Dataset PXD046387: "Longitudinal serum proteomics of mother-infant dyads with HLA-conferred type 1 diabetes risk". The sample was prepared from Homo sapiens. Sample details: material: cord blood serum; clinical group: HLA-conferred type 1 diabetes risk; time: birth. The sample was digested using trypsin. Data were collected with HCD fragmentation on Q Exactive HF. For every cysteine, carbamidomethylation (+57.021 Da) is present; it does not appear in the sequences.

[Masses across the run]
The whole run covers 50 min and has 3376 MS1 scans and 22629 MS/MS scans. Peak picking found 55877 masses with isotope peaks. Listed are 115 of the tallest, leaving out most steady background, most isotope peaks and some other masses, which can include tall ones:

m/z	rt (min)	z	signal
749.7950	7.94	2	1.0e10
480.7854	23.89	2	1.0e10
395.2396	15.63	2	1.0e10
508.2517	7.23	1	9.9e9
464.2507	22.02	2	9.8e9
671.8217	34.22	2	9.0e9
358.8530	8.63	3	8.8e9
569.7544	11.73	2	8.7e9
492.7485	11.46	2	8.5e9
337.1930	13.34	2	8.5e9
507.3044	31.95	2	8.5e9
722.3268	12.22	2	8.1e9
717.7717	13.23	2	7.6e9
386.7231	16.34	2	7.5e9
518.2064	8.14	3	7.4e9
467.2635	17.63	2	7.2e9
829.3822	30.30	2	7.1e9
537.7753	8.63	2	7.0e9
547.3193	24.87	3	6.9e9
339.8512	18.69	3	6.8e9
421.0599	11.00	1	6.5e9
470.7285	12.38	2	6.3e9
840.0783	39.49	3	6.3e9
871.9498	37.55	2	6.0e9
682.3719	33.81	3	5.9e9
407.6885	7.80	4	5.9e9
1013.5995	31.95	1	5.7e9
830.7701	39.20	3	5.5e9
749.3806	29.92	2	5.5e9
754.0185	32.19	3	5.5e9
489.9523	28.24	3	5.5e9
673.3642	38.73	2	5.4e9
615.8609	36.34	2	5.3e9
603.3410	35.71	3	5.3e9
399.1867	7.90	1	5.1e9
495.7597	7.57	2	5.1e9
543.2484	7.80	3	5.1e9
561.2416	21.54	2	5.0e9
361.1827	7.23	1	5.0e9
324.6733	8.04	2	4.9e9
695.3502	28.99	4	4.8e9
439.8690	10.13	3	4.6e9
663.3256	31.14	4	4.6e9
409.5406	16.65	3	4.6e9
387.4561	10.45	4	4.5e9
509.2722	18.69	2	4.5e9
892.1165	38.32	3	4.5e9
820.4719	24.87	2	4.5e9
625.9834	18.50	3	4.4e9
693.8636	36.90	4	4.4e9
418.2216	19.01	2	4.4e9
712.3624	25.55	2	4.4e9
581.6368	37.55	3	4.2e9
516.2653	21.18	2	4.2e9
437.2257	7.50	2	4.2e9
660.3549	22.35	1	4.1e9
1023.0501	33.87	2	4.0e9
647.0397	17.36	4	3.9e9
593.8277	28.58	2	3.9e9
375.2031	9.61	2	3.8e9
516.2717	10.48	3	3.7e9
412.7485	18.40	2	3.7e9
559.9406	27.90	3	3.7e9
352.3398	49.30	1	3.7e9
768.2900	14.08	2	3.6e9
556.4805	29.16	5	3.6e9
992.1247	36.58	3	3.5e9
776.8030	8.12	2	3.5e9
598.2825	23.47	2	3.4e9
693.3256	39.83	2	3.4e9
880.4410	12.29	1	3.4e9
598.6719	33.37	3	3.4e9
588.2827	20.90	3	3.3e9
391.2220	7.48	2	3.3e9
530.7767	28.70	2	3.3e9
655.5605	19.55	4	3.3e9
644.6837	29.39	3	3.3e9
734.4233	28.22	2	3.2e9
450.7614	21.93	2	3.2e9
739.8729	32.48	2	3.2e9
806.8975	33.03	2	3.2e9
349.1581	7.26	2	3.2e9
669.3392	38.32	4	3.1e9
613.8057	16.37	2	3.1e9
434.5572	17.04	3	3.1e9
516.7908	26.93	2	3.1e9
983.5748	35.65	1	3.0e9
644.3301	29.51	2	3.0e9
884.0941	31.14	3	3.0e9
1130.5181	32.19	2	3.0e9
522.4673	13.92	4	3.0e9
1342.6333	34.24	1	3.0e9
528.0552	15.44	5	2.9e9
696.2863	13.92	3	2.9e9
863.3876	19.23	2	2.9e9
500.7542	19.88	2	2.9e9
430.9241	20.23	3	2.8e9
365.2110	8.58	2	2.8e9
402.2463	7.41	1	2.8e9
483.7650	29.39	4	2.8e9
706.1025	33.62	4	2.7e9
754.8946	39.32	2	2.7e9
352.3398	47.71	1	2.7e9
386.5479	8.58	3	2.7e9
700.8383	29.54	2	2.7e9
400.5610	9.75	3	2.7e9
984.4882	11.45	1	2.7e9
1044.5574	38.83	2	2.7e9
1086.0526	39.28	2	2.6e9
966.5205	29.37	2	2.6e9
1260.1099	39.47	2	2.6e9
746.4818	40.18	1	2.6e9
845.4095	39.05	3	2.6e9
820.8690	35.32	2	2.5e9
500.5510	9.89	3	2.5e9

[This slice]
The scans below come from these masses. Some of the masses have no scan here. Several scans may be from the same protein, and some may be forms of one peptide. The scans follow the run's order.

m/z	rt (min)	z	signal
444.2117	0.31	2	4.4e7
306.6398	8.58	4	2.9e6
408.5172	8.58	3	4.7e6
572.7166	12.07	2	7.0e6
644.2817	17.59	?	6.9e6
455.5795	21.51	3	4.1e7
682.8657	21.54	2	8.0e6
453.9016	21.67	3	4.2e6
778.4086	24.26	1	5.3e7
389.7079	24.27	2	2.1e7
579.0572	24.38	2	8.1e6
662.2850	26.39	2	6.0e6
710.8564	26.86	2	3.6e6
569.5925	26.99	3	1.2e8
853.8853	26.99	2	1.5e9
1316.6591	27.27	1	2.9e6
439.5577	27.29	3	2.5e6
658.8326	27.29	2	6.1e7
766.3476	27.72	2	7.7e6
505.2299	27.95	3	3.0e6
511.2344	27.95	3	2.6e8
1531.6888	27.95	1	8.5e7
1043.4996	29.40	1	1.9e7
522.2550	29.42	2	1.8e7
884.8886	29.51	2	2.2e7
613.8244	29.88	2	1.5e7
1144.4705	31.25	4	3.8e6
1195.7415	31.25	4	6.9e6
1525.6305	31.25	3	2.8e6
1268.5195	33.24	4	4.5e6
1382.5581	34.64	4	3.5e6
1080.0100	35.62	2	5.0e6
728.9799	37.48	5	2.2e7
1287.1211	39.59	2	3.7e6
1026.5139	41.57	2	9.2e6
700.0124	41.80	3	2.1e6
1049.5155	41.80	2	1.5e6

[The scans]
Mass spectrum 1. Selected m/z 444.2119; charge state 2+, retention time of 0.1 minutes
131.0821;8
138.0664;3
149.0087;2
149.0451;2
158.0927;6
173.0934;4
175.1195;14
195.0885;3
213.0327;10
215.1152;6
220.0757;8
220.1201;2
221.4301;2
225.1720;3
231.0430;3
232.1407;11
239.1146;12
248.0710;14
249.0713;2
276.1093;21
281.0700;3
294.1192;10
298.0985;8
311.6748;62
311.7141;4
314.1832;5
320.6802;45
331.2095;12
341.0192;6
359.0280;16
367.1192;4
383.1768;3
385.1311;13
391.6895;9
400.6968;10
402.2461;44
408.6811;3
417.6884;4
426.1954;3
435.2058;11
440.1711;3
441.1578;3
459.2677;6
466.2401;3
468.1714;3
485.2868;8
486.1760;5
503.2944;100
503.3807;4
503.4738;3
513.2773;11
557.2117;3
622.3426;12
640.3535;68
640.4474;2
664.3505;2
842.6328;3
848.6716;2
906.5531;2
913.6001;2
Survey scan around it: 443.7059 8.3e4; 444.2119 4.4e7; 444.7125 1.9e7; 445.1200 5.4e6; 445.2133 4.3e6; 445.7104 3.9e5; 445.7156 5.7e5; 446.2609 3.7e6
Fragment ions:
175.1195 y1
232.1407 y2
331.2095 y3
402.2461 y4
503.2944 y5
640.3535 y6
320.6802 y6²⁺
400.6968 y7²⁺
248.0710 b2
385.1311 b3
486.1760 b4
557.2117 b5
158.0927 y1-NH3
215.1152 y2-NH3
314.1832 y3-NH3
485.2868 y5-H2O
622.3426 y6-H2O
311.6748 y6-H2O²⁺
391.6895 y7-H2O²⁺
367.1192 b3-H2O
468.1714 b4-H2O
220.0757 a2
435.2058 parent-H2O²⁺
173.0934 internal TA
239.1146 internal HT
298.0985 internal CH
Suggested sequence: SCHTAVGR
Confidence: very strong
Close rivals: none
Source protein: Serotransferrin (TF, P02787)

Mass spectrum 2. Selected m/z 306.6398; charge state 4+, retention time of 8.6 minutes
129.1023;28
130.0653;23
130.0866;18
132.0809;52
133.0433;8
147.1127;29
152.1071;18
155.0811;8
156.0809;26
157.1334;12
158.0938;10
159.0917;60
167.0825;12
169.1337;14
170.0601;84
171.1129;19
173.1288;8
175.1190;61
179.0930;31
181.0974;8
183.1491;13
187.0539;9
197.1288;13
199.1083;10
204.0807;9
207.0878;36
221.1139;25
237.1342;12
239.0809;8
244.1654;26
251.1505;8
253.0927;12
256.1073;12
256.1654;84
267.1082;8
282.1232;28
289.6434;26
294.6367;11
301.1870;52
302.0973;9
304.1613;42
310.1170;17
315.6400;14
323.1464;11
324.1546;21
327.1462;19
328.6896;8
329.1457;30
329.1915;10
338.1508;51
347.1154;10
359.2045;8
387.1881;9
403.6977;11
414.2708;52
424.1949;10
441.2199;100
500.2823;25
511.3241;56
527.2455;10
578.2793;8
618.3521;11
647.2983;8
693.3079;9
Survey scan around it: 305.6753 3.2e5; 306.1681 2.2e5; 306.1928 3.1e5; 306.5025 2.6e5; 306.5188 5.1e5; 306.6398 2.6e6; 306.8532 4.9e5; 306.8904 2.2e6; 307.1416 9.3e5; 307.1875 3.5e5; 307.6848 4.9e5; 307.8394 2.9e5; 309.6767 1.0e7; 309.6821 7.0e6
Fragment ions:
175.1190 y1
304.1613 y2
441.2199 y3
221.1139 y3²⁺
578.2793 y4
289.6434 y4²⁺
693.3079 y5
403.6977 y6²⁺
347.1154 b2
158.0938 y1-NH3
424.1949 y3-NH3
338.1508 y5-H2O²⁺
133.0433 imm. C(cam)
159.0917 imm. W
Suggested sequence: WCALS[Formyl]HHER
Confidence: strong
Close rivals: none
Source protein: Serotransferrin (TF, P02787)

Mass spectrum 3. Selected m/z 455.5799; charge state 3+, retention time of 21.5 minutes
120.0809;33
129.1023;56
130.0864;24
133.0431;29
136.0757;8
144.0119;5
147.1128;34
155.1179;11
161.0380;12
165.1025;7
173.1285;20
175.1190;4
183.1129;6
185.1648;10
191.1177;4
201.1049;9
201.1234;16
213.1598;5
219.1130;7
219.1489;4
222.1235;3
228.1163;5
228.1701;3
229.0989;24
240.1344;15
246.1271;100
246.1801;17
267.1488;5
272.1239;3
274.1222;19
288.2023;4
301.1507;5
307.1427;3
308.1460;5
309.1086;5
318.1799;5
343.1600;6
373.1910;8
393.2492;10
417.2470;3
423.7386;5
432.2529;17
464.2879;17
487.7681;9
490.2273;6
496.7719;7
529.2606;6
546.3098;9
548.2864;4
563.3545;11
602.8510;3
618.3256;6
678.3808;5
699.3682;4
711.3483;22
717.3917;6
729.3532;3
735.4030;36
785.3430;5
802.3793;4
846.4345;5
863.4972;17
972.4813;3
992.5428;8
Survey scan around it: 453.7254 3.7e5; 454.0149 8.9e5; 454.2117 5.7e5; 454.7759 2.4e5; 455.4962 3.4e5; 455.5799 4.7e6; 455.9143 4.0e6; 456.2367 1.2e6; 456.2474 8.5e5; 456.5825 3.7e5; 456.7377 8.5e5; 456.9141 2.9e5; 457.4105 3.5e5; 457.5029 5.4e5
Fragment ions:
147.1128 y1
246.1801 y2
393.2492 y3
464.2879 y4
563.3545 y5
678.3808 y6
735.4030 y7
863.4972 y8
432.2529 y8²⁺
992.5428 y9
496.7719 y9²⁺
546.3098 y10²⁺
602.8510 y11²⁺
274.1222 b2
373.1910 b3
802.3793 b7
972.4813 b9
129.1023 y1-H2O
130.0864 y1-NH3
228.1701 y2-H2O
717.3917 y7-H2O
423.7386 y8-NH3²⁺
487.7681 y9-H2O²⁺
785.3430 b7-NH3
133.0431 a1
246.1271 a2
185.1648 internal LV-CO
191.1177 internal AF-CO
213.1598 internal LV
219.1130 internal AF
272.1239 internal GDV
301.1507 internal KGD
318.1799 internal VAF
343.1600 internal GDVA
417.2470 internal VAFV
120.0809 imm. F
Suggested sequence: CLVEKGDVAFVK
Confidence: very strong
Close rivals: none
Source protein: Serotransferrin (TF, P02787)

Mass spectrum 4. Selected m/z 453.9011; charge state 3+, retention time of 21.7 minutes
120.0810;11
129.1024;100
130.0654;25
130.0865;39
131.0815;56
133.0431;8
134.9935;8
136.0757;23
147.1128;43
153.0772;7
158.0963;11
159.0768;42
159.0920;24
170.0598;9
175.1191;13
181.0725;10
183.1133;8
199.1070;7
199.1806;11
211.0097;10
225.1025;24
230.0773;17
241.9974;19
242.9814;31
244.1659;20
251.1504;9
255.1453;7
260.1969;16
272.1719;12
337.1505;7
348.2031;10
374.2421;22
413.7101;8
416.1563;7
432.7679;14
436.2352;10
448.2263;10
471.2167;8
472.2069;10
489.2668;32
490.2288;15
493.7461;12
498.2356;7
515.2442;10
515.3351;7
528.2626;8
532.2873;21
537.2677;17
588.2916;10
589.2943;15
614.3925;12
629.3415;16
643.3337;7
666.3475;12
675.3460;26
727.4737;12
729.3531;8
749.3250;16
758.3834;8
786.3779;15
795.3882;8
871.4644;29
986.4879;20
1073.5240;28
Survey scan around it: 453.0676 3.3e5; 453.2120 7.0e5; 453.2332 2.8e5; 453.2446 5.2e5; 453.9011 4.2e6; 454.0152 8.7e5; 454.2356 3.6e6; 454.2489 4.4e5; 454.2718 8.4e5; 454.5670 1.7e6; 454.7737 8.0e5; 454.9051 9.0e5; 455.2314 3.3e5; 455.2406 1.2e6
Fragment ions:
147.1128 y1
260.1969 y2
374.2421 y3
489.2668 y4
675.3460 y5
758.3834 y6
871.4644 y7
436.2352 y7²⁺
986.4879 y8
493.7461 y8²⁺
1073.5240 y9
537.2677 y9²⁺
129.1024 y1-H2O
130.0865 y1-NH3
528.2626 y9-H2O²⁺
199.1070 b2-NH3
471.2167 b5-H2O
472.2069 b5-NH3
448.2263 parent-NH3³⁺
416.1563 internal WDN
498.2356 internal DLT[Dehydrated]W
159.0920 imm. W
Suggested sequence: KSASDLT[Dehydrated]WDNLK
Confidence: moderate
Close rivals: KSASD[Dehydrated]LTWDNLK (very weak)
The peaks do not settle the modification site.
Source protein: Serotransferrin (TF, P02787)

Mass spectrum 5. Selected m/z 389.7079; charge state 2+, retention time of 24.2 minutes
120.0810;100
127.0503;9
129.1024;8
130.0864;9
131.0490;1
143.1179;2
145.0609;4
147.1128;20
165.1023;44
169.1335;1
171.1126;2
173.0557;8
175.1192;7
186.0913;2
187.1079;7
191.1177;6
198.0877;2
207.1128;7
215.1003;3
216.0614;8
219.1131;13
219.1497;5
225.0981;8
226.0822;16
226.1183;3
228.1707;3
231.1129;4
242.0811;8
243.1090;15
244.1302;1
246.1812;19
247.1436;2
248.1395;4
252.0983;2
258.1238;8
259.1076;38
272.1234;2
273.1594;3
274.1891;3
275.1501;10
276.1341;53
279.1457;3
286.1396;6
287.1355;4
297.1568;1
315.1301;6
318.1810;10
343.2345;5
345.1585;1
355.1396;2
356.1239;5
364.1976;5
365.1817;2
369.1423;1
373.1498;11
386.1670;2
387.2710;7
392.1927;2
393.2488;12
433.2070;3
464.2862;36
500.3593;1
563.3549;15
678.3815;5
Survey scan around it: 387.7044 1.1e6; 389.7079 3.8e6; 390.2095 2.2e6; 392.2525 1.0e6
Compared with scan 3, the neutral mass is about 586.32 Da lighter. Shared peaks include scan 3's y1, y2, y3, y4, y5 and y6. Moved by the same mass: scan 3's b7 to 216.0614 (b2 here), b9 to 386.1670 (b4 here).
Fragment ions:
147.1128 y1
246.1812 y2
393.2488 y3
464.2862 y4
563.3549 y5
678.3815 y6
216.0614 b2
315.1301 b3
386.1670 b4
129.1024 y1-H2O
130.0864 y1-NH3
228.1707 y2-H2O
287.1355 a3
286.1396 internal DVA
318.1810 internal VAF
433.2070 internal DVAF
120.0810 imm. F
Suggested sequence: [Carbamyl]-GDVAFVK
Confidence: strong
Close rivals: none
Source protein: Serotransferrin (TF, P02787) (or a close relative)

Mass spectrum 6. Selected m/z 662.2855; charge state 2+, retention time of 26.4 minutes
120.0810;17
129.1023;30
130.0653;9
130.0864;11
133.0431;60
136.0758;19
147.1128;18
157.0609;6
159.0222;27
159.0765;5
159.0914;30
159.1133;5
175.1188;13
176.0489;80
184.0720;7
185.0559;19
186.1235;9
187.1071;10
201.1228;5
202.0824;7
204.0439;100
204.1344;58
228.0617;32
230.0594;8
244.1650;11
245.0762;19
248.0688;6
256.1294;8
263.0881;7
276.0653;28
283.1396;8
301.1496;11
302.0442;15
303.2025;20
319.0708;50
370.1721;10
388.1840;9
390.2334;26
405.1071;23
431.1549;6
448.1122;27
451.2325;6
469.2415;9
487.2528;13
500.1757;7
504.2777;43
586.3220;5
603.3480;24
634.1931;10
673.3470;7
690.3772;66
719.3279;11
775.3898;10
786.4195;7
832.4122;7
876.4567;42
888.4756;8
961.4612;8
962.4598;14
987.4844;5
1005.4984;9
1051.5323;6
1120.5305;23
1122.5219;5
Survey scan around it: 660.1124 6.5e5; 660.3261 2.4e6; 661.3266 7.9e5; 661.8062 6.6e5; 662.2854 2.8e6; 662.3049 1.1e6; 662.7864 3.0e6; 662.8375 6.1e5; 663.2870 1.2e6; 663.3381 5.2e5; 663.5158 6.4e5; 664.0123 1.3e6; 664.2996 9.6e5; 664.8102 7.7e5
Fragment ions:
147.1128 y1
204.1344 y2
303.2025 y3
390.2334 y4
504.2777 y5
603.3480 y6
690.3772 y7
876.4567 y8
1005.4984 y9
1120.5305 y10
204.0439 b1
319.0708 b2
448.1122 b3
634.1931 b4
129.1023 y1-H2O
130.0864 y1-NH3
186.1235 y2-H2O
187.1071 y2-NH3
487.2528 y5-NH3
586.3220 y6-NH3
673.3470 y7-NH3
987.4844 y9-H2O
176.0489 a1
184.0720 internal NS-H2O
202.0824 internal NS
245.0762 internal DE
283.1396 internal SVN-H2O
301.1496 internal SVN
388.1840 internal SVNS
431.1549 internal DEW
133.0431 imm. C(cam)
159.0914 imm. W
Suggested sequence: [Carbamyl]-CDEWSVNSVGK
Confidence: strong
Close rivals: none
Source protein: Serotransferrin (TF, P02787)

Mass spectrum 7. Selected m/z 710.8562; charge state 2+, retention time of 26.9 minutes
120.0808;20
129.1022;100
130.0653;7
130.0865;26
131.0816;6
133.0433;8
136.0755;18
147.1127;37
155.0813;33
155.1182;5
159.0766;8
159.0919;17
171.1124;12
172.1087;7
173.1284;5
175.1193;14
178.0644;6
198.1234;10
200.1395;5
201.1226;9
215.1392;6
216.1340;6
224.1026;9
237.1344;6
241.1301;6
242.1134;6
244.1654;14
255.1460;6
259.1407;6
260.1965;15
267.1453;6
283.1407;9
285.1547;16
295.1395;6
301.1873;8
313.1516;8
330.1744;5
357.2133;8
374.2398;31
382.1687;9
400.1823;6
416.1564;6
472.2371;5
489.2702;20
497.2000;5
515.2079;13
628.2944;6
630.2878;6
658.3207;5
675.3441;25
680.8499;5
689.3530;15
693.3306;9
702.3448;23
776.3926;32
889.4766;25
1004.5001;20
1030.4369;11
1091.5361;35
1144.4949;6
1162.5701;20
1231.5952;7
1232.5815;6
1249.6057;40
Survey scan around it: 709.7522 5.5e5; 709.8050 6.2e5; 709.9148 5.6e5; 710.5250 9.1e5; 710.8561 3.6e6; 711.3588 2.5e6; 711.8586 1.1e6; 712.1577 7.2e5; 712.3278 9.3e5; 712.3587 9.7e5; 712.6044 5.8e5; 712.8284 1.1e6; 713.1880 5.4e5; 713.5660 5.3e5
Fragment ions:
147.1127 y1
260.1965 y2
374.2398 y3
489.2702 y4
675.3441 y5
776.3926 y6
889.4766 y7
1004.5001 y8
1091.5361 y9
1162.5701 y10
1249.6057 y11
172.1087 b1
259.1407 b2
330.1744 b3
129.1022 y1-H2O
130.0865 y1-NH3
357.2133 y3-NH3
472.2371 y4-NH3
658.3207 y5-NH3
1231.5952 y11-H2O
1232.5815 y11-NH3
241.1301 b2-H2O
242.1134 b2-NH3
313.1516 b3-NH3
400.1823 b4-NH3
515.2079 b5-NH3
628.2944 b6-NH3
1030.4369 b9-NH3
1144.4949 b10-NH3
702.3448 parent-NH3²⁺
131.0816 internal SA-CO
159.0766 internal SA
215.1392 internal LT
416.1564 internal WDN
159.0919 imm. W
Suggested sequence: [Carbamyl]-KSASDLTWDNLK
Confidence: strong
Close rivals: none
Source protein: Serotransferrin (TF, P02787)

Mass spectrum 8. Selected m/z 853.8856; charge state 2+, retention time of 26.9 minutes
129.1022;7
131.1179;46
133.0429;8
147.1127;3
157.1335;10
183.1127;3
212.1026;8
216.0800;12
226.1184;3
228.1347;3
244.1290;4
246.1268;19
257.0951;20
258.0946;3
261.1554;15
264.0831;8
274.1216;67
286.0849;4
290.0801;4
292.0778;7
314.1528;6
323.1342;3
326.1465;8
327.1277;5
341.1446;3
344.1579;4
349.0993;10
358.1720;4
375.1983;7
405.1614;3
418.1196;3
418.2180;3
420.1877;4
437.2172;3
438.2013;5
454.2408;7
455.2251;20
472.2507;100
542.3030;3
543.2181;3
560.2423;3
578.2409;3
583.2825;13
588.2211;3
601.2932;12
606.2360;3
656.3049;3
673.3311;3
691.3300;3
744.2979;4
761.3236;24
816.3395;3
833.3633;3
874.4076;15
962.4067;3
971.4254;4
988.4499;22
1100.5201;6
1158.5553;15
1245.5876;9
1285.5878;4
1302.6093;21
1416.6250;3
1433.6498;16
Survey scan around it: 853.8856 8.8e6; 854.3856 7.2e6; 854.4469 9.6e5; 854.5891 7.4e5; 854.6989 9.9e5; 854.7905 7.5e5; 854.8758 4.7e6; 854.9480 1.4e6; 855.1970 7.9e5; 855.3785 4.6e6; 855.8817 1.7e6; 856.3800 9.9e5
Fragment ions:
147.1127 y1
261.1554 y2
375.1983 y3
472.2507 y4
601.2932 y5
761.3236 y6
874.4076 y7
988.4499 y8
1158.5553 y10
1245.5876 y11
1302.6093 y12
1433.6498 y13
274.1216 b2
405.1614 b3
606.2360 b6
833.3633 b8
129.1022 y1-H2O
244.1290 y2-NH3
358.1720 y3-NH3
454.2408 y4-H2O
455.2251 y4-NH3
583.2825 y5-H2O
744.2979 y6-NH3
971.4254 y8-NH3
1285.5878 y12-NH3
1416.6250 y13-NH3
588.2211 b6-H2O
816.3395 b8-NH3
246.1268 a2
578.2409 a6
212.1026 internal PN
228.1347 internal LN
264.0831 internal CM-CO
290.0801 internal CE
292.0778 internal CM
323.1342 internal EPN-H2O
326.1465 internal PNN
341.1446 internal EPN
349.0993 internal CMG
133.0429 imm. C(cam)
Suggested sequence: LCMGSGLNLCEPNNK
Confidence: very strong
Close rivals: none
Source protein: Serotransferrin (TF, P02787)

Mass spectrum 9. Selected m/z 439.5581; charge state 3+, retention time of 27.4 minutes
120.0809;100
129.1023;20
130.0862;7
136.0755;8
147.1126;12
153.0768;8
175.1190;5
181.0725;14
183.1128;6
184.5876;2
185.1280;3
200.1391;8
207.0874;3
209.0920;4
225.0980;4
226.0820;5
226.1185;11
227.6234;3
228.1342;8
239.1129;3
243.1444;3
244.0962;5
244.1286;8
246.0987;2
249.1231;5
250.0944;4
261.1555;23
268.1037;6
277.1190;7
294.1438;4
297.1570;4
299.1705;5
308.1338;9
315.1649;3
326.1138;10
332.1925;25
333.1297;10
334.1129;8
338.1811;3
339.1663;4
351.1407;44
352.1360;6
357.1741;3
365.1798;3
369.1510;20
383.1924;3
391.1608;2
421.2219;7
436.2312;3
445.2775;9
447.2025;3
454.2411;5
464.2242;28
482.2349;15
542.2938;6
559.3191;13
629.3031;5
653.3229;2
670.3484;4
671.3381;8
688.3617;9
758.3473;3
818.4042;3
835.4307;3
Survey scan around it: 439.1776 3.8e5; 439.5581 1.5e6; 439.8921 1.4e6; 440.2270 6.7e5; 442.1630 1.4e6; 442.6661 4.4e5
Fragment ions:
147.1126 y1
261.1555 y2
332.1925 y3
445.2775 y4
559.3191 y5
688.3617 y6
835.4307 y7
181.0725 b1
268.1037 b2
369.1510 b3
482.2349 b4
629.3031 b5
758.3473 b6
129.1023 y1-H2O
130.0862 y1-NH3
243.1444 y2-H2O
244.1286 y2-NH3
315.1649 y3-NH3
542.2938 y5-NH3
670.3484 y6-H2O
671.3381 y6-NH3
818.4042 y7-NH3
250.0944 b2-H2O
351.1407 b3-H2O
464.2242 b4-H2O
153.0768 a1
454.2411 a4
185.1280 internal LA
200.1391 internal NL-CO
228.1342 internal NL
249.1231 internal FE-CO
277.1190 internal FE
299.1705 internal NLA
339.1663 internal ENL-H2O
357.1741 internal ENL
391.1608 internal FEN
120.0809 imm. F
Suggested sequence: [Carbamyl]-HSTIFENLANK
Confidence: strong
Close rivals: none
Source protein: Serotransferrin (TF, P02787)

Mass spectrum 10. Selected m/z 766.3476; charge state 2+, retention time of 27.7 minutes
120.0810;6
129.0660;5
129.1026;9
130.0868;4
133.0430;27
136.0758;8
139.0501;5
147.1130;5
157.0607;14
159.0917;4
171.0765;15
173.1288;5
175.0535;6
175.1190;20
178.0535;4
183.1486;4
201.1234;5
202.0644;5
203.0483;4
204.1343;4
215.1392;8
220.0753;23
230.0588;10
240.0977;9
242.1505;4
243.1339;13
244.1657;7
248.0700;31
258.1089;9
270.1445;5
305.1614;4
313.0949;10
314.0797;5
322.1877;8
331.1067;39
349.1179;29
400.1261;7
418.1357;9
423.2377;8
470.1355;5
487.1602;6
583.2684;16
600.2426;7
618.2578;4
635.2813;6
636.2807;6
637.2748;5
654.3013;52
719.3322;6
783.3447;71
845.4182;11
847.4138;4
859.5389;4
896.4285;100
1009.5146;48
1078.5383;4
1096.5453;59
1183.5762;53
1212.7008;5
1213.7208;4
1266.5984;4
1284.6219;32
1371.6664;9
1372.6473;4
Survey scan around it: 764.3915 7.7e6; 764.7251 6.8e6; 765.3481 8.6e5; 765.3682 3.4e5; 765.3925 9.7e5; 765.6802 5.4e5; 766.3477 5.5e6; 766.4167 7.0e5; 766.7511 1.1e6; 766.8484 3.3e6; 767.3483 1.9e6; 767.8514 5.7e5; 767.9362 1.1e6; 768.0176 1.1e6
Fragment ions:
175.1190 y1
322.1877 y2
423.2377 y3
583.2684 y4
654.3013 y5
783.3447 y6
896.4285 y7
1009.5146 y8
1096.5453 y9
1183.5762 y10
1284.6219 y11
1371.6664 y12
248.0700 b2
349.1179 b3
305.1614 y2-NH3
637.2748 y5-NH3
1078.5383 y9-H2O
230.0588 b2-H2O
331.1067 b3-H2O
418.1357 b4-H2O
618.2578 b6-H2O
133.0430 a1
220.0753 a2
173.1288 internal SL-CO
201.1234 internal SL
215.1392 internal LE-CO
243.1339 internal LE
120.0810 imm. F
Suggested sequence: CSTSSLLEACTFR
Confidence: very strong
Close rivals: none
Source protein: Serotransferrin (TF, P02787)

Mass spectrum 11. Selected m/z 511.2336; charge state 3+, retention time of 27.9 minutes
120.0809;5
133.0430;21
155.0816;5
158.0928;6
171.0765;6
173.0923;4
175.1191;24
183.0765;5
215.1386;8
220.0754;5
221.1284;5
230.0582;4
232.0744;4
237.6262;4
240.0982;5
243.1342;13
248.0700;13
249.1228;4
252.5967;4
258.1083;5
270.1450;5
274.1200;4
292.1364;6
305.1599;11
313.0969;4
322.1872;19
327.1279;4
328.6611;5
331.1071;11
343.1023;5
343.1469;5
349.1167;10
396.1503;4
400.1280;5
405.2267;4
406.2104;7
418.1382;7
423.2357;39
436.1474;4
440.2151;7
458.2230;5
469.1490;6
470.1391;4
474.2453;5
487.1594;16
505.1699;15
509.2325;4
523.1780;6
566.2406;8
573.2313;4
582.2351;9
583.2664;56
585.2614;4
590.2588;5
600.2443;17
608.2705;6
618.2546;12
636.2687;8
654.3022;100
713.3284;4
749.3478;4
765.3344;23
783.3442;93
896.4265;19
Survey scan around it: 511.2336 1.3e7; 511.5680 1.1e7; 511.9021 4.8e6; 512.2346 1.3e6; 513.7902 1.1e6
The same neutral mass as scan 10, at another charge and at about the same time. Shared peaks include scan 10's b3, y1, y2, y3, y4, y5, y6 and y7.
Fragment ions:
175.1191 y1
322.1872 y2
423.2357 y3
583.2664 y4
292.1364 y4²⁺
654.3022 y5
783.3442 y6
896.4265 y7
248.0700 b2
349.1167 b3
436.1474 b4
523.1780 b5
636.2687 b6
749.3478 b7
158.0928 y1-NH3
305.1599 y2-NH3
405.2267 y3-H2O
406.2104 y3-NH3
566.2406 y4-NH3
765.3344 y6-H2O
230.0582 b2-H2O
331.1071 b3-H2O
418.1382 b4-H2O
505.1699 b5-H2O
618.2546 b6-H2O
133.0430 a1
220.0754 a2
608.2705 a6
215.1386 internal LE-CO
221.1284 internal TF-CO
232.0744 internal AC
243.1342 internal LE
249.1228 internal TF
120.0809 imm. F
Suggested sequence: CSTSSLLEACTFR
Confidence: very strong
Close rivals: none
Source protein: Serotransferrin (TF, P02787)

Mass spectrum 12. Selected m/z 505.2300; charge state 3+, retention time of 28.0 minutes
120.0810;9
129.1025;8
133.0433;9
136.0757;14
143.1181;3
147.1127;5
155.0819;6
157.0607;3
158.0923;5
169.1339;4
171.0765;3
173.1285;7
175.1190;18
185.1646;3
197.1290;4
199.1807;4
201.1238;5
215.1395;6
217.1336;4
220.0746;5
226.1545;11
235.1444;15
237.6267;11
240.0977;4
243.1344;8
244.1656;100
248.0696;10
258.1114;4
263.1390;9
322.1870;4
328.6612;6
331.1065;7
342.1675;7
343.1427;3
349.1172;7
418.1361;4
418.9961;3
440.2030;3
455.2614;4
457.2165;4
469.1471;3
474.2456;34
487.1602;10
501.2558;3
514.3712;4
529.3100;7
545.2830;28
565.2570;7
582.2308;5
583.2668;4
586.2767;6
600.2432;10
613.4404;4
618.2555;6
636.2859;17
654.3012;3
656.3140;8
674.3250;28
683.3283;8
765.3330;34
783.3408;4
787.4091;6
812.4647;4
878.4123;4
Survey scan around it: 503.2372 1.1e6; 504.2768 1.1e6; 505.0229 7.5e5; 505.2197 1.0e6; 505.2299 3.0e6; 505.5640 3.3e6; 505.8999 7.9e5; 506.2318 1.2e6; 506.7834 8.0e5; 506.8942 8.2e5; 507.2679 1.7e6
Fragment ions: no assignments
Suggested sequence: no reliable match

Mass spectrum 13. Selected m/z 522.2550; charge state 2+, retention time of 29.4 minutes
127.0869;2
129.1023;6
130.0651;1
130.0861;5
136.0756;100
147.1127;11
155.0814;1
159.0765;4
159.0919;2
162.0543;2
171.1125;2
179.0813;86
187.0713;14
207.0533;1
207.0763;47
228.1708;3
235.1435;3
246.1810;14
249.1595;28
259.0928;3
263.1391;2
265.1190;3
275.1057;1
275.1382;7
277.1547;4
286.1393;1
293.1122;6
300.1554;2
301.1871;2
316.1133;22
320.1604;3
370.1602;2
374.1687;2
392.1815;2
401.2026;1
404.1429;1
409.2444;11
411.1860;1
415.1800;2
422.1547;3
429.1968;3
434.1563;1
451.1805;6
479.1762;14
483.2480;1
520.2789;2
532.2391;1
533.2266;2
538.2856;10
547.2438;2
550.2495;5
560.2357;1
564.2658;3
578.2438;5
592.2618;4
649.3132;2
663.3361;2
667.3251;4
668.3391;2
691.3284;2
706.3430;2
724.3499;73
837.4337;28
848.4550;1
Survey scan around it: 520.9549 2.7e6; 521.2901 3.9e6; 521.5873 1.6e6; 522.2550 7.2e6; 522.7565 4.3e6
Fragment ions:
147.1127 y1
246.1810 y2
409.2444 y3
538.2856 y4
667.3251 y5
724.3499 y6
837.4337 y7
207.0763 b1
320.1604 b2
129.1023 y1-H2O
130.0861 y1-NH3
228.1708 y2-H2O
520.2789 y4-H2O
649.3132 y5-H2O
706.3430 y6-H2O
179.0813 a1
159.0765 internal GE-CO
171.1125 internal LG
187.0713 internal GE
235.1435 internal YV-CO
259.0928 internal EE
263.1391 internal YV
265.1190 internal EY-CO
293.1122 internal EY
300.1554 internal LGE
316.1133 internal GEE
374.1687 internal EYV-H2O
392.1815 internal EYV
404.1429 internal EEY-H2O
422.1547 internal EEY
429.1968 internal LGEE
479.1762 internal GEEY
136.0756 imm. Y
Suggested sequence: [Carbamyl]-YLGEEYVK
Confidence: strong
Close rivals: none
Source protein: Serotransferrin (TF, P02787)

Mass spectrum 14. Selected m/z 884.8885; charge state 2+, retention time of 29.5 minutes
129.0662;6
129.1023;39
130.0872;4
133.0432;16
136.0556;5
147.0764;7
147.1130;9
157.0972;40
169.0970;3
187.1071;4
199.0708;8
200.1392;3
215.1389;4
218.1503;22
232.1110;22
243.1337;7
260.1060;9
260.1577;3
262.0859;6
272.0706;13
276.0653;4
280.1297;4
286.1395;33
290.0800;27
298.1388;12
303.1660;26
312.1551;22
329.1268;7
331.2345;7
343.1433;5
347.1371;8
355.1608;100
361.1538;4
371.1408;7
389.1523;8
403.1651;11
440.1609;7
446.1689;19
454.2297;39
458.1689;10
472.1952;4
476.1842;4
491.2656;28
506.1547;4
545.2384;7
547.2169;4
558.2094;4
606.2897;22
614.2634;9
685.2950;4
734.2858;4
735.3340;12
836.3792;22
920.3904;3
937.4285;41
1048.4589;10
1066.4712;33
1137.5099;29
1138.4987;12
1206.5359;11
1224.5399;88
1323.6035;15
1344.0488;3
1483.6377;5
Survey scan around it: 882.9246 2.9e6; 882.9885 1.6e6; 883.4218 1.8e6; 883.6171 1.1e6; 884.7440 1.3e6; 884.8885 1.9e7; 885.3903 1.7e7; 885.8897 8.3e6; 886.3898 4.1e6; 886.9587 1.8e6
Fragment ions:
147.1130 y1
218.1503 y2
331.2345 y3
491.2656 y4
606.2897 y5
735.3340 y6
836.3792 y7
937.4285 y8
1066.4712 y9
1137.5099 y10
1224.5399 y11
1323.6035 y12
1483.6377 y13
157.0972 b1
286.1395 b2
446.1689 b3
545.2384 b4
130.0872 y1-NH3
200.1392 y2-H2O
1048.4589 y9-H2O
1206.5359 y11-H2O
614.2634 b5-H2O
685.2950 b6-H2O
129.1023 a1
169.0970 internal VS-H2O
187.1071 internal VS
232.1110 internal CV-CO
260.1060 internal CV
262.0859 internal EC-CO
272.0706 internal EC-H2O
276.0653 internal DC
290.0800 internal EC
329.1268 internal CVS-H2O
347.1371 internal CVS
476.1842 internal ECVS
506.1547 internal TEDC
133.0432 imm. C(cam)
Suggested sequence: [Carbamyl]-IECVSAETTEDCIAK
Confidence: strong
Close rivals: none
Source protein: Serotransferrin (TF, P02787)

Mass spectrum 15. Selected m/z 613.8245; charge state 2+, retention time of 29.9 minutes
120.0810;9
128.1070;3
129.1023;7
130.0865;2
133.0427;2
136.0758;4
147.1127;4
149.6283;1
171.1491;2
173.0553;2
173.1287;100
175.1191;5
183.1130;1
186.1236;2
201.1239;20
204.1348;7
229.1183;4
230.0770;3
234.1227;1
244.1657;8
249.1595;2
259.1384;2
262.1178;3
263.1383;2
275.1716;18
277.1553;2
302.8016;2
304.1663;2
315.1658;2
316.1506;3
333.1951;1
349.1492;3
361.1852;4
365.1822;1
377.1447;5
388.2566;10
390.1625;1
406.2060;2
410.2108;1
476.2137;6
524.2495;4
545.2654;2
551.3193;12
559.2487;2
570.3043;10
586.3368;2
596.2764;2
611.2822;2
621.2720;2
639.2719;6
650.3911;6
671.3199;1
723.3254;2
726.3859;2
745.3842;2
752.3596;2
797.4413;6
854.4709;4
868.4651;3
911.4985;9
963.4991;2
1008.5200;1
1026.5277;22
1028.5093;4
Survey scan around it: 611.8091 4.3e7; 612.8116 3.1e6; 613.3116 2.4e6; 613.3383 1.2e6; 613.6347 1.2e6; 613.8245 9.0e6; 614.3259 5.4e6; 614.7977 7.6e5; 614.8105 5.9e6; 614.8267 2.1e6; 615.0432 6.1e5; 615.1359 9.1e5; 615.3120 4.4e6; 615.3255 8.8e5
Fragment ions:
147.1127 y1
204.1348 y2
275.1716 y3
388.2566 y4
551.3193 y5
650.3911 y6
854.4709 y8
911.4985 y9
1026.5277 y10
570.3043 y11²⁺
201.1239 b2
316.1506 b3
129.1023 y1-H2O
130.0865 y1-NH3
186.1236 y2-H2O
1008.5200 y10-H2O
183.1130 b2-H2O
559.2487 b6-H2O
173.1287 a2
173.0553 internal DG
229.1183 internal LD
230.0770 internal DGG
249.1595 internal YI-CO
262.1178 internal GGF
263.1383 internal VY
277.1553 internal YI
304.1663 internal GFV
361.1852 internal GGFV
377.1447 internal DGGF
410.2108 internal FVY
120.0810 imm. F
136.0758 imm. Y
Suggested sequence: SLDGGFVYIAGK
Confidence: very strong
Close rivals: none
Source protein: Serotransferrin (TF, P02787)

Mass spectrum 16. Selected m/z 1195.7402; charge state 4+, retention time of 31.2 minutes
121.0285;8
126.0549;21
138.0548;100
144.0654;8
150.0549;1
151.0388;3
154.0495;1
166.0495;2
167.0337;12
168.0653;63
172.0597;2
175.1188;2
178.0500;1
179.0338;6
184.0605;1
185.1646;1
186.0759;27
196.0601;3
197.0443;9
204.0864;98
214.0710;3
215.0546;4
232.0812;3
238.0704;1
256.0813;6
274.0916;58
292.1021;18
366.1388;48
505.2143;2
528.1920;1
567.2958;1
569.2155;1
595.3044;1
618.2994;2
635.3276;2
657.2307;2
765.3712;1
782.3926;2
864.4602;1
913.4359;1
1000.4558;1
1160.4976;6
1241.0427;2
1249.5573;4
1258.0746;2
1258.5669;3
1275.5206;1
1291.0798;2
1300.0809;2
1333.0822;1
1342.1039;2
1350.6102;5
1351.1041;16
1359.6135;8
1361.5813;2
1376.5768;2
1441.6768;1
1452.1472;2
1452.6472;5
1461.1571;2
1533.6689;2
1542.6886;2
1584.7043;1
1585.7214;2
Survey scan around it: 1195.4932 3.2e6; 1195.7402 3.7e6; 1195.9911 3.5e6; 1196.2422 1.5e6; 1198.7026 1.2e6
Fragment ions:
175.1188 y1
595.3044 y4
913.4359 y7
1000.4558 y8
1160.4976 y9
1275.5206 y10
1376.5768 y11
635.3276 b5
782.3926 b6
505.2143 b4-NH3
618.2994 b5-NH3
765.3712 b6-NH3
1584.7043 b14-H2O
138.0548 oxonium HexNAc fragment
144.0654 oxonium HexNAc fragment
168.0653 oxonium HexNAc-2H2O
186.0759 oxonium HexNAc-H2O
204.0864 oxonium HexNAc
366.1388 oxonium HexHexNAc
528.1920 oxonium Hex2HexNAc
1258.0746 Y0²⁺
1359.6135 Y1²⁺
1461.1571 Y2²⁺
1258.5669 Y0²⁺+i
Suggested sequence: QQQHLFGSNVTDCSGNFCLFR with an N-glycan of about 2264 Da, composition not settled, taking the precursor as the M+1 isotope peak
Confidence: strong
Close rivals: none
Source protein: Serotransferrin (TF, P02787)

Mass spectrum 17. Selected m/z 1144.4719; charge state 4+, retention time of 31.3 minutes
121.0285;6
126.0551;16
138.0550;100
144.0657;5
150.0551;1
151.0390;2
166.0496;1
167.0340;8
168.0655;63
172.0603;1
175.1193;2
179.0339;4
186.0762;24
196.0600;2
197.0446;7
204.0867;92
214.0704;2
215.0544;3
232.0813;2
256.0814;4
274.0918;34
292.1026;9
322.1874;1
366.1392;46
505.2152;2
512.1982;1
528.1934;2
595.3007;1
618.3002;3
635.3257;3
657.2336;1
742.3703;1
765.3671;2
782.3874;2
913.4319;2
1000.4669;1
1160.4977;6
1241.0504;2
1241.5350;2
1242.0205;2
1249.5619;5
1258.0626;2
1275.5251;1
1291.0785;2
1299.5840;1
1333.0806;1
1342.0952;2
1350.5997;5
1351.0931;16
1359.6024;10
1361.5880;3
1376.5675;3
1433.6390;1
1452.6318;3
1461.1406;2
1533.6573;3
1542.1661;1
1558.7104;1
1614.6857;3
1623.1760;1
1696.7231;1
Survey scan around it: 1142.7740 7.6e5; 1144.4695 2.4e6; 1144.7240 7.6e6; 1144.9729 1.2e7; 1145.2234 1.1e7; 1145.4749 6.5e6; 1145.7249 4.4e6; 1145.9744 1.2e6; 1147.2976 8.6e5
Fragment ions:
175.1193 y1
322.1874 y2
595.3007 y4
742.3703 y5
913.4319 y7
1000.4669 y8
1160.4977 y9
1275.5251 y10
1376.5675 y11
635.3257 b5
782.3874 b6
505.2152 b4-NH3
618.3002 b5-NH3
765.3671 b6-NH3
138.0550 oxonium HexNAc fragment
144.0657 oxonium HexNAc fragment
168.0655 oxonium HexNAc-2H2O
186.0762 oxonium HexNAc-H2O
204.0867 oxonium HexNAc
274.0918 oxonium NeuAc-H2O
292.1026 oxonium NeuAc
366.1392 oxonium HexHexNAc
512.1982 oxonium HexHexNAcFuc
528.1934 oxonium Hex2HexNAc
657.2336 oxonium HexHexNAcNeuAc
1258.0626 Y0²⁺
1359.6024 Y1²⁺
1461.1406 Y2²⁺
1542.1661 Y3²⁺
Suggested sequence: QQQHLFGSNVTDCSGNFCLFR plus an N-glycan of composition HexNAc4Hex5Fuc1NeuAc1 (+2059.735 Da), site not determined
Confidence: strong
Close rivals: none
Source protein: Serotransferrin (TF, P02787)

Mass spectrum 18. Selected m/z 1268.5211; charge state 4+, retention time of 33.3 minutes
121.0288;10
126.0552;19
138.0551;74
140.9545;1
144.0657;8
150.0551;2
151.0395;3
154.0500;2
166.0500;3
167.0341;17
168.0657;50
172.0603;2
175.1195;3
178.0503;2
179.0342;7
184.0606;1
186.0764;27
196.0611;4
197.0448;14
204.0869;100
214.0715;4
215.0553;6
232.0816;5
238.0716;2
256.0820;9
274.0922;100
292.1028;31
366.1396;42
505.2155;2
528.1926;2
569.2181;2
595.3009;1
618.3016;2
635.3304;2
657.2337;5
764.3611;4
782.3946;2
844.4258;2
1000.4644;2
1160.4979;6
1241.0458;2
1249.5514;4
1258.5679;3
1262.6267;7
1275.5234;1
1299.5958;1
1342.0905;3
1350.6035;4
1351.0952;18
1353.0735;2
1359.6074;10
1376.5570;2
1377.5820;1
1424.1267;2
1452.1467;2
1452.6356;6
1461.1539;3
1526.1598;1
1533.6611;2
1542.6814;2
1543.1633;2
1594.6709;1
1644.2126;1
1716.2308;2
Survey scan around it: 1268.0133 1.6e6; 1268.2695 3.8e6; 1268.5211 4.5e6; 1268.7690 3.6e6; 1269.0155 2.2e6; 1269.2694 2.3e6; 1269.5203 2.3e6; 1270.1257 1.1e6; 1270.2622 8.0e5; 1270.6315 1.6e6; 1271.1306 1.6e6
Fragment ions: no assignments
Suggested sequence: no reliable match

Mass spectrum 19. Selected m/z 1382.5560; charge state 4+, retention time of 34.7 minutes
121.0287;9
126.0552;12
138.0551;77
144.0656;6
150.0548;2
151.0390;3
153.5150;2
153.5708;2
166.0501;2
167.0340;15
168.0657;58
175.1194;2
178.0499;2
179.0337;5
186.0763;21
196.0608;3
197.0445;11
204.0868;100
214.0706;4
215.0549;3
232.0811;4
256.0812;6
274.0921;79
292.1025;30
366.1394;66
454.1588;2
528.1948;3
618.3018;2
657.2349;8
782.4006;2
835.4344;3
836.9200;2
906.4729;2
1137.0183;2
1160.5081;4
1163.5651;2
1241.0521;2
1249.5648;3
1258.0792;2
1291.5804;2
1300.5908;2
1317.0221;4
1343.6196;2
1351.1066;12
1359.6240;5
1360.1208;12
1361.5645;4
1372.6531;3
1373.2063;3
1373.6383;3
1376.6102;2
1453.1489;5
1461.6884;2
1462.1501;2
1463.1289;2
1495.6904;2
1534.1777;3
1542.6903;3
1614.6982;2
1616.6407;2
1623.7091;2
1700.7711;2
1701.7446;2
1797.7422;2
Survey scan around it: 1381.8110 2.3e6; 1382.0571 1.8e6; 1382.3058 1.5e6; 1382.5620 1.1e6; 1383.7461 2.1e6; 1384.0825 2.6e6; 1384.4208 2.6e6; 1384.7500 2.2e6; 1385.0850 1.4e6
Fragment ions: no assignments
Suggested sequence: no reliable match

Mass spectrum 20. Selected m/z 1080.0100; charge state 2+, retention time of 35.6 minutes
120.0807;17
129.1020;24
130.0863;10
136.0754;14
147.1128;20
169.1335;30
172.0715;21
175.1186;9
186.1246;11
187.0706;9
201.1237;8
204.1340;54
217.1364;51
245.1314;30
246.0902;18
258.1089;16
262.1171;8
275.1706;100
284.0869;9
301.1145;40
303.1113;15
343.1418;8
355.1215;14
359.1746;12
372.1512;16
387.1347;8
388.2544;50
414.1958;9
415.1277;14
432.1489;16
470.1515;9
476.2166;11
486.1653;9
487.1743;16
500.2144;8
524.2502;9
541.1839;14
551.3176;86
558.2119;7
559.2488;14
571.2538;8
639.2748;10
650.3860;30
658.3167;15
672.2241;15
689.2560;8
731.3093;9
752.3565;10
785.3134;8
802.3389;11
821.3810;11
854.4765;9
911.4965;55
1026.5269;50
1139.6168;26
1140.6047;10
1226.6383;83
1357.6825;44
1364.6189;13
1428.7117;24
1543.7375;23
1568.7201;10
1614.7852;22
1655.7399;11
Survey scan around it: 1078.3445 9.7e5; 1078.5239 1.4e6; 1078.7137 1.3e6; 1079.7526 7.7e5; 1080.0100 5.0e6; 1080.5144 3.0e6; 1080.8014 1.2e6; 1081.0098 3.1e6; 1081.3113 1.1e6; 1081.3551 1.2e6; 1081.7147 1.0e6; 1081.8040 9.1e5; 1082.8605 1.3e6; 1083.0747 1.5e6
Against scan 15, this peptide measures about 932.37 Da heavier. Shared peaks include scan 15's y2, y3, y4, y5, y6, y8, y9 and y10.
Fragment ions:
147.1128 y1
204.1340 y2
275.1706 y3
388.2544 y4
551.3176 y5
650.3860 y6
854.4765 y8
911.4965 y9
1026.5269 y10
1139.6168 y11
1226.6383 y12
1357.6825 y13
1428.7117 y14
1543.7375 y15
1614.7852 y16
245.1314 b2
359.1746 b3
802.3389 b8
129.1020 y1-H2O
130.0863 y1-NH3
186.1246 y2-H2O
785.3134 b8-NH3
217.1364 a2
172.0715 internal NG
187.0706 internal GE
201.1237 internal SL
246.0902 internal MN
258.1089 internal GEA
262.1171 internal GGF
301.1145 internal NGE
303.1113 internal MNG
372.1512 internal NGEA
120.0807 imm. F
136.0754 imm. Y
Suggested sequence: IMNGEADAMSLDGGFVYIAGK
Confidence: very strong
Close rivals: none
Source protein: Serotransferrin (TF, P02787)

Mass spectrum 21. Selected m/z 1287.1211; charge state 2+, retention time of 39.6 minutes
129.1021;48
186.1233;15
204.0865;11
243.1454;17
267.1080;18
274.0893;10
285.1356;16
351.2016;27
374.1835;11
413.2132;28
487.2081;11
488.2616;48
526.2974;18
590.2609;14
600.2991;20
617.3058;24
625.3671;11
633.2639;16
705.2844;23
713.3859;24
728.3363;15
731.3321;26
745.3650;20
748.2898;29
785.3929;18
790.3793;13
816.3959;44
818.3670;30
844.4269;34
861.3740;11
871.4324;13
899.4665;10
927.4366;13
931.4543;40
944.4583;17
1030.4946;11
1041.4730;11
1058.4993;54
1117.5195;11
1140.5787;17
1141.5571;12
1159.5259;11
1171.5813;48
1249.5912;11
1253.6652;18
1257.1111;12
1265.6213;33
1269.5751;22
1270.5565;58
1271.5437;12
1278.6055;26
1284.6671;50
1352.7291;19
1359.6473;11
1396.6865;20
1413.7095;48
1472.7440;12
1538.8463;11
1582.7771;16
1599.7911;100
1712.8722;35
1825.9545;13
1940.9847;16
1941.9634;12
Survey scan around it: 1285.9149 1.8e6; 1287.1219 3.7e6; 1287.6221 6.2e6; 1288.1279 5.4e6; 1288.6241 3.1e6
Fragment ions:
351.2016 y3
488.2616 y4
617.3058 y5
745.3650 y6
816.3959 y7
944.4583 y8
1058.4993 y9
1171.5813 y10
1284.6671 y11
1413.7095 y12
1599.7911 y13
1712.8722 y14
1825.9545 y15
1940.9847 y16
633.2639 b6
748.2898 b7
861.3740 b8
129.1021 y1-H2O
186.1233 y2-H2O
728.3363 y6-NH3
927.4366 y8-NH3
1041.4730 y9-NH3
1396.6865 y12-NH3
1582.7771 y13-NH3
1140.5787 y19-H2O²⁺
1278.6055 parent-NH3²⁺
267.1080 internal EH
285.1356 internal HF
Suggested sequence: SMGGK[Carbamyl]EDLIWELLNQAQEHFGK
Confidence: weak
Close rivals: [Carbamyl]-SMGGKEDLIWELLNQAQEHFGK (very weak)
The peaks do not settle the modification site.
Source protein: Serotransferrin (TF, P02787)

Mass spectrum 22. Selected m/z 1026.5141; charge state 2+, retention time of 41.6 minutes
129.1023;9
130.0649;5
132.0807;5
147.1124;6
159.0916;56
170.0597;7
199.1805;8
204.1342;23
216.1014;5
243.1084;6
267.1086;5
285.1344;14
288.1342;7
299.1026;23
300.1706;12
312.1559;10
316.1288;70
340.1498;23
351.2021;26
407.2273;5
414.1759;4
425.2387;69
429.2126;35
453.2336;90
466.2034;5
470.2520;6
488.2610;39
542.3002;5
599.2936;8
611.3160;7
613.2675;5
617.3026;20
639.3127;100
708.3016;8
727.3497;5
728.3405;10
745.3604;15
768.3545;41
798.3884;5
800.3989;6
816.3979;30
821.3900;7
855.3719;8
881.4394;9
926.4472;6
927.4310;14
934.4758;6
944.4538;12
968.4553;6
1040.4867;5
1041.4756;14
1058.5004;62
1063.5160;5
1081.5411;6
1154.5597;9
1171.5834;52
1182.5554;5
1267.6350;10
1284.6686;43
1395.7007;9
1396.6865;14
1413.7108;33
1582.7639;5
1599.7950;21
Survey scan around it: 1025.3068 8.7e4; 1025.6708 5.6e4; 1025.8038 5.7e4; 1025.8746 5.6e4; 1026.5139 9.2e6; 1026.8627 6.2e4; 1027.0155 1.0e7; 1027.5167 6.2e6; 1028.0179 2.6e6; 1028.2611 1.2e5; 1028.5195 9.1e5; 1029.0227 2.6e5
Fragment ions:
147.1124 y1
204.1342 y2
351.2021 y3
488.2610 y4
617.3026 y5
745.3604 y6
816.3979 y7
944.4538 y8
1058.5004 y9
1171.5834 y10
1284.6686 y11
1413.7108 y12
1599.7950 y13
800.3989 y13²⁺
340.1498 b3
453.2336 b4
639.3127 b5
768.3545 b6
881.4394 b7
129.1023 y1-H2O
470.2520 y4-H2O
599.2936 y5-H2O
727.3497 y6-H2O
728.3405 y6-NH3
798.3884 y7-H2O
926.4472 y8-H2O
927.4310 y8-NH3
1040.4867 y9-H2O
1041.4756 y9-NH3
1154.5597 y10-NH3
1267.6350 y11-NH3
1395.7007 y12-H2O
1396.6865 y12-NH3
1582.7639 y13-NH3
312.1559 a3
425.2387 a4
611.3160 a5
243.1084 internal NQ
267.1086 internal EH
285.1344 internal HF
288.1342 internal WE-CO
300.1706 internal IW
316.1288 internal WE
414.1759 internal EHF
429.2126 internal IWE
466.2034 internal AQEH
542.3002 internal LIWE
159.0916 imm. W
Suggested sequence: [Glu->pyro-Glu]-EDLIWELLNQAQEHFGK
Confidence: moderate
Close rivals: none
Source protein: Serotransferrin (TF, P02787), if the peptide is right

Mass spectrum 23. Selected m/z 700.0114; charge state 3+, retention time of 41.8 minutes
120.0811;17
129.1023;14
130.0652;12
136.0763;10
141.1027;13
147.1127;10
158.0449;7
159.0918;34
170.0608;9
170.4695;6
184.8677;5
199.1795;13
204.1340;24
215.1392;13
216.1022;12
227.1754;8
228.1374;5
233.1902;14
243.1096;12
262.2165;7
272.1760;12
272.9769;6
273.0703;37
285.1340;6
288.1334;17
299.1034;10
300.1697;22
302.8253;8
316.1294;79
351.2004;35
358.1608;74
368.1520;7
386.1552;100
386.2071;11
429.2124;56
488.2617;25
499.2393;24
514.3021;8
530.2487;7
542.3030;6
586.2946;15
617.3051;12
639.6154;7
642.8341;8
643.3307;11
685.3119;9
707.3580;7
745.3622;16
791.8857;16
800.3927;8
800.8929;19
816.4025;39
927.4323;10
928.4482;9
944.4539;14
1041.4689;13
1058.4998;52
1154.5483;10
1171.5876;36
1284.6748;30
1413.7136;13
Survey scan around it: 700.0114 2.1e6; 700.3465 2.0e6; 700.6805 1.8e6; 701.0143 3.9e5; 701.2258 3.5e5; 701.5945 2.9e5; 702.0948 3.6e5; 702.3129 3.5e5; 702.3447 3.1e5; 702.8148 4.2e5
Fragment ions:
147.1127 y1
204.1340 y2
351.2004 y3
488.2617 y4
617.3051 y5
745.3622 y6
816.4025 y7
944.4539 y8
1058.4998 y9
1171.5876 y10
586.2946 y10²⁺
1284.6748 y11
642.8341 y11²⁺
1413.7136 y12
707.3580 y12²⁺
800.3927 y13²⁺
158.0449 b1
273.0703 b2
386.1552 b3
499.2393 b4
685.3119 b5
927.4323 b7
129.1023 y1-H2O
1041.4689 y9-NH3
1154.5483 y10-NH3
791.8857 y13-NH3²⁺
368.1520 b3-H2O
358.1608 a3
199.1795 internal LI-CO
227.1754 internal LI
243.1096 internal NQ
272.1760 internal IW-CO
285.1340 internal HF
288.1334 internal WE-CO
300.1697 internal IW
316.1294 internal WE
429.2124 internal IWE
120.0811 imm. F
159.0918 imm. W
643.3307 y11²⁺+i
Suggested sequence: [Formyl]-EDLIWELLNQAQEHFGK
Confidence: strong
Close rivals: none
Source protein: Serotransferrin (TF, P02787)

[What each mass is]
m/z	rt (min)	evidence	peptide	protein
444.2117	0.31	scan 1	SCHTAVGR	TF
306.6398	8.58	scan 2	WCALS[Formyl]HHER	TF
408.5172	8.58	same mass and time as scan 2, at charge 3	WCALS[Formyl]HHER	TF
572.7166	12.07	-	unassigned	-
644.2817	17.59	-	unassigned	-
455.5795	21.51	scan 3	CLVEKGDVAFVK	TF
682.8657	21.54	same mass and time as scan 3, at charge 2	CLVEKGDVAFVK	TF
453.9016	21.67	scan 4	KSASDLT[Dehydrated]WDNLK (site uncertain)	TF
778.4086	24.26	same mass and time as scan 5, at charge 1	[Carbamyl]-GDVAFVK	TF (or a close relative)
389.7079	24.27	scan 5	[Carbamyl]-GDVAFVK	TF (or a close relative)
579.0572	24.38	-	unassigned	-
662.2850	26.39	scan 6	[Carbamyl]-CDEWSVNSVGK	TF
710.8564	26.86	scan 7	[Carbamyl]-KSASDLTWDNLK	TF
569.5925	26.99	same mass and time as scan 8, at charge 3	LCMGSGLNLCEPNNK	TF
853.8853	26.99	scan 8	LCMGSGLNLCEPNNK	TF
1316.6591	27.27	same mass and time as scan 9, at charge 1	[Carbamyl]-HSTIFENLANK	TF
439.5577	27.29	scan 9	[Carbamyl]-HSTIFENLANK	TF
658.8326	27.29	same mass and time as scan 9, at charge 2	[Carbamyl]-HSTIFENLANK	TF
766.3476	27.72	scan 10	CSTSSLLEACTFR	TF
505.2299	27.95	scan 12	unassigned	-
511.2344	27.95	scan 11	CSTSSLLEACTFR	TF
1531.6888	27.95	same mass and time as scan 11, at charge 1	CSTSSLLEACTFR	TF
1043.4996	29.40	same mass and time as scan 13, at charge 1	[Carbamyl]-YLGEEYVK	TF
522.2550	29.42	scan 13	[Carbamyl]-YLGEEYVK	TF
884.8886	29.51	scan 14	[Carbamyl]-IECVSAETTEDCIAK	TF
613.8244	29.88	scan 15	SLDGGFVYIAGK	TF
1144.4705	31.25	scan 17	QQQHLFGSNVTDCSGNFCLFR with an N-glycan of composition HexNAc4Hex5Fuc1NeuAc1 (+2059.735 Da); the site is not settled	TF
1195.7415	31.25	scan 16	QQQHLFGSNVTDCSGNFCLFR carrying about 2264 Da of N-glycan of unsettled composition, taking the precursor as the M+1 isotope peak	TF
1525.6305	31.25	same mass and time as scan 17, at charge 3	QQQHLFGSNVTDCSGNFCLFR with an N-glycan of composition HexNAc4Hex5Fuc1NeuAc1 (+2059.735 Da); the site is not settled	TF
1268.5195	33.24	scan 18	unassigned	-
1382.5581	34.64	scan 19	unassigned	-
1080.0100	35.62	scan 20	IMNGEADAMSLDGGFVYIAGK	TF
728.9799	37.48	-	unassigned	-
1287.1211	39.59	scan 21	SMGGK[Carbamyl]EDLIWELLNQAQEHFGK (site uncertain)	TF
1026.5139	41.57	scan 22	[Glu->pyro-Glu]-EDLIWELLNQAQEHFGK (uncertain)	TF, if the peptide is right
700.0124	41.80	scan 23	[Formyl]-EDLIWELLNQAQEHFGK	TF
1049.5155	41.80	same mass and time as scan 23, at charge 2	[Formyl]-EDLIWELLNQAQEHFGK	TF

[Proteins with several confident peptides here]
- Scans 1, 2, 3, 4, 5, 6, 7, 8, 9, 10, 11, 13, 14, 15, 16, 17, 20, 21 and 23: 16 peptides of Serotransferrin (TF, P02787). These scans cover residues 219-236, 274-295, 363-371, 374-420, 453-464, 468-475, 516-530, 542-553, 622-642, 669-676 and 684-696 of its 698 residues. 1 of the peptides could also come from a close relative. Scan 22 may belong here too.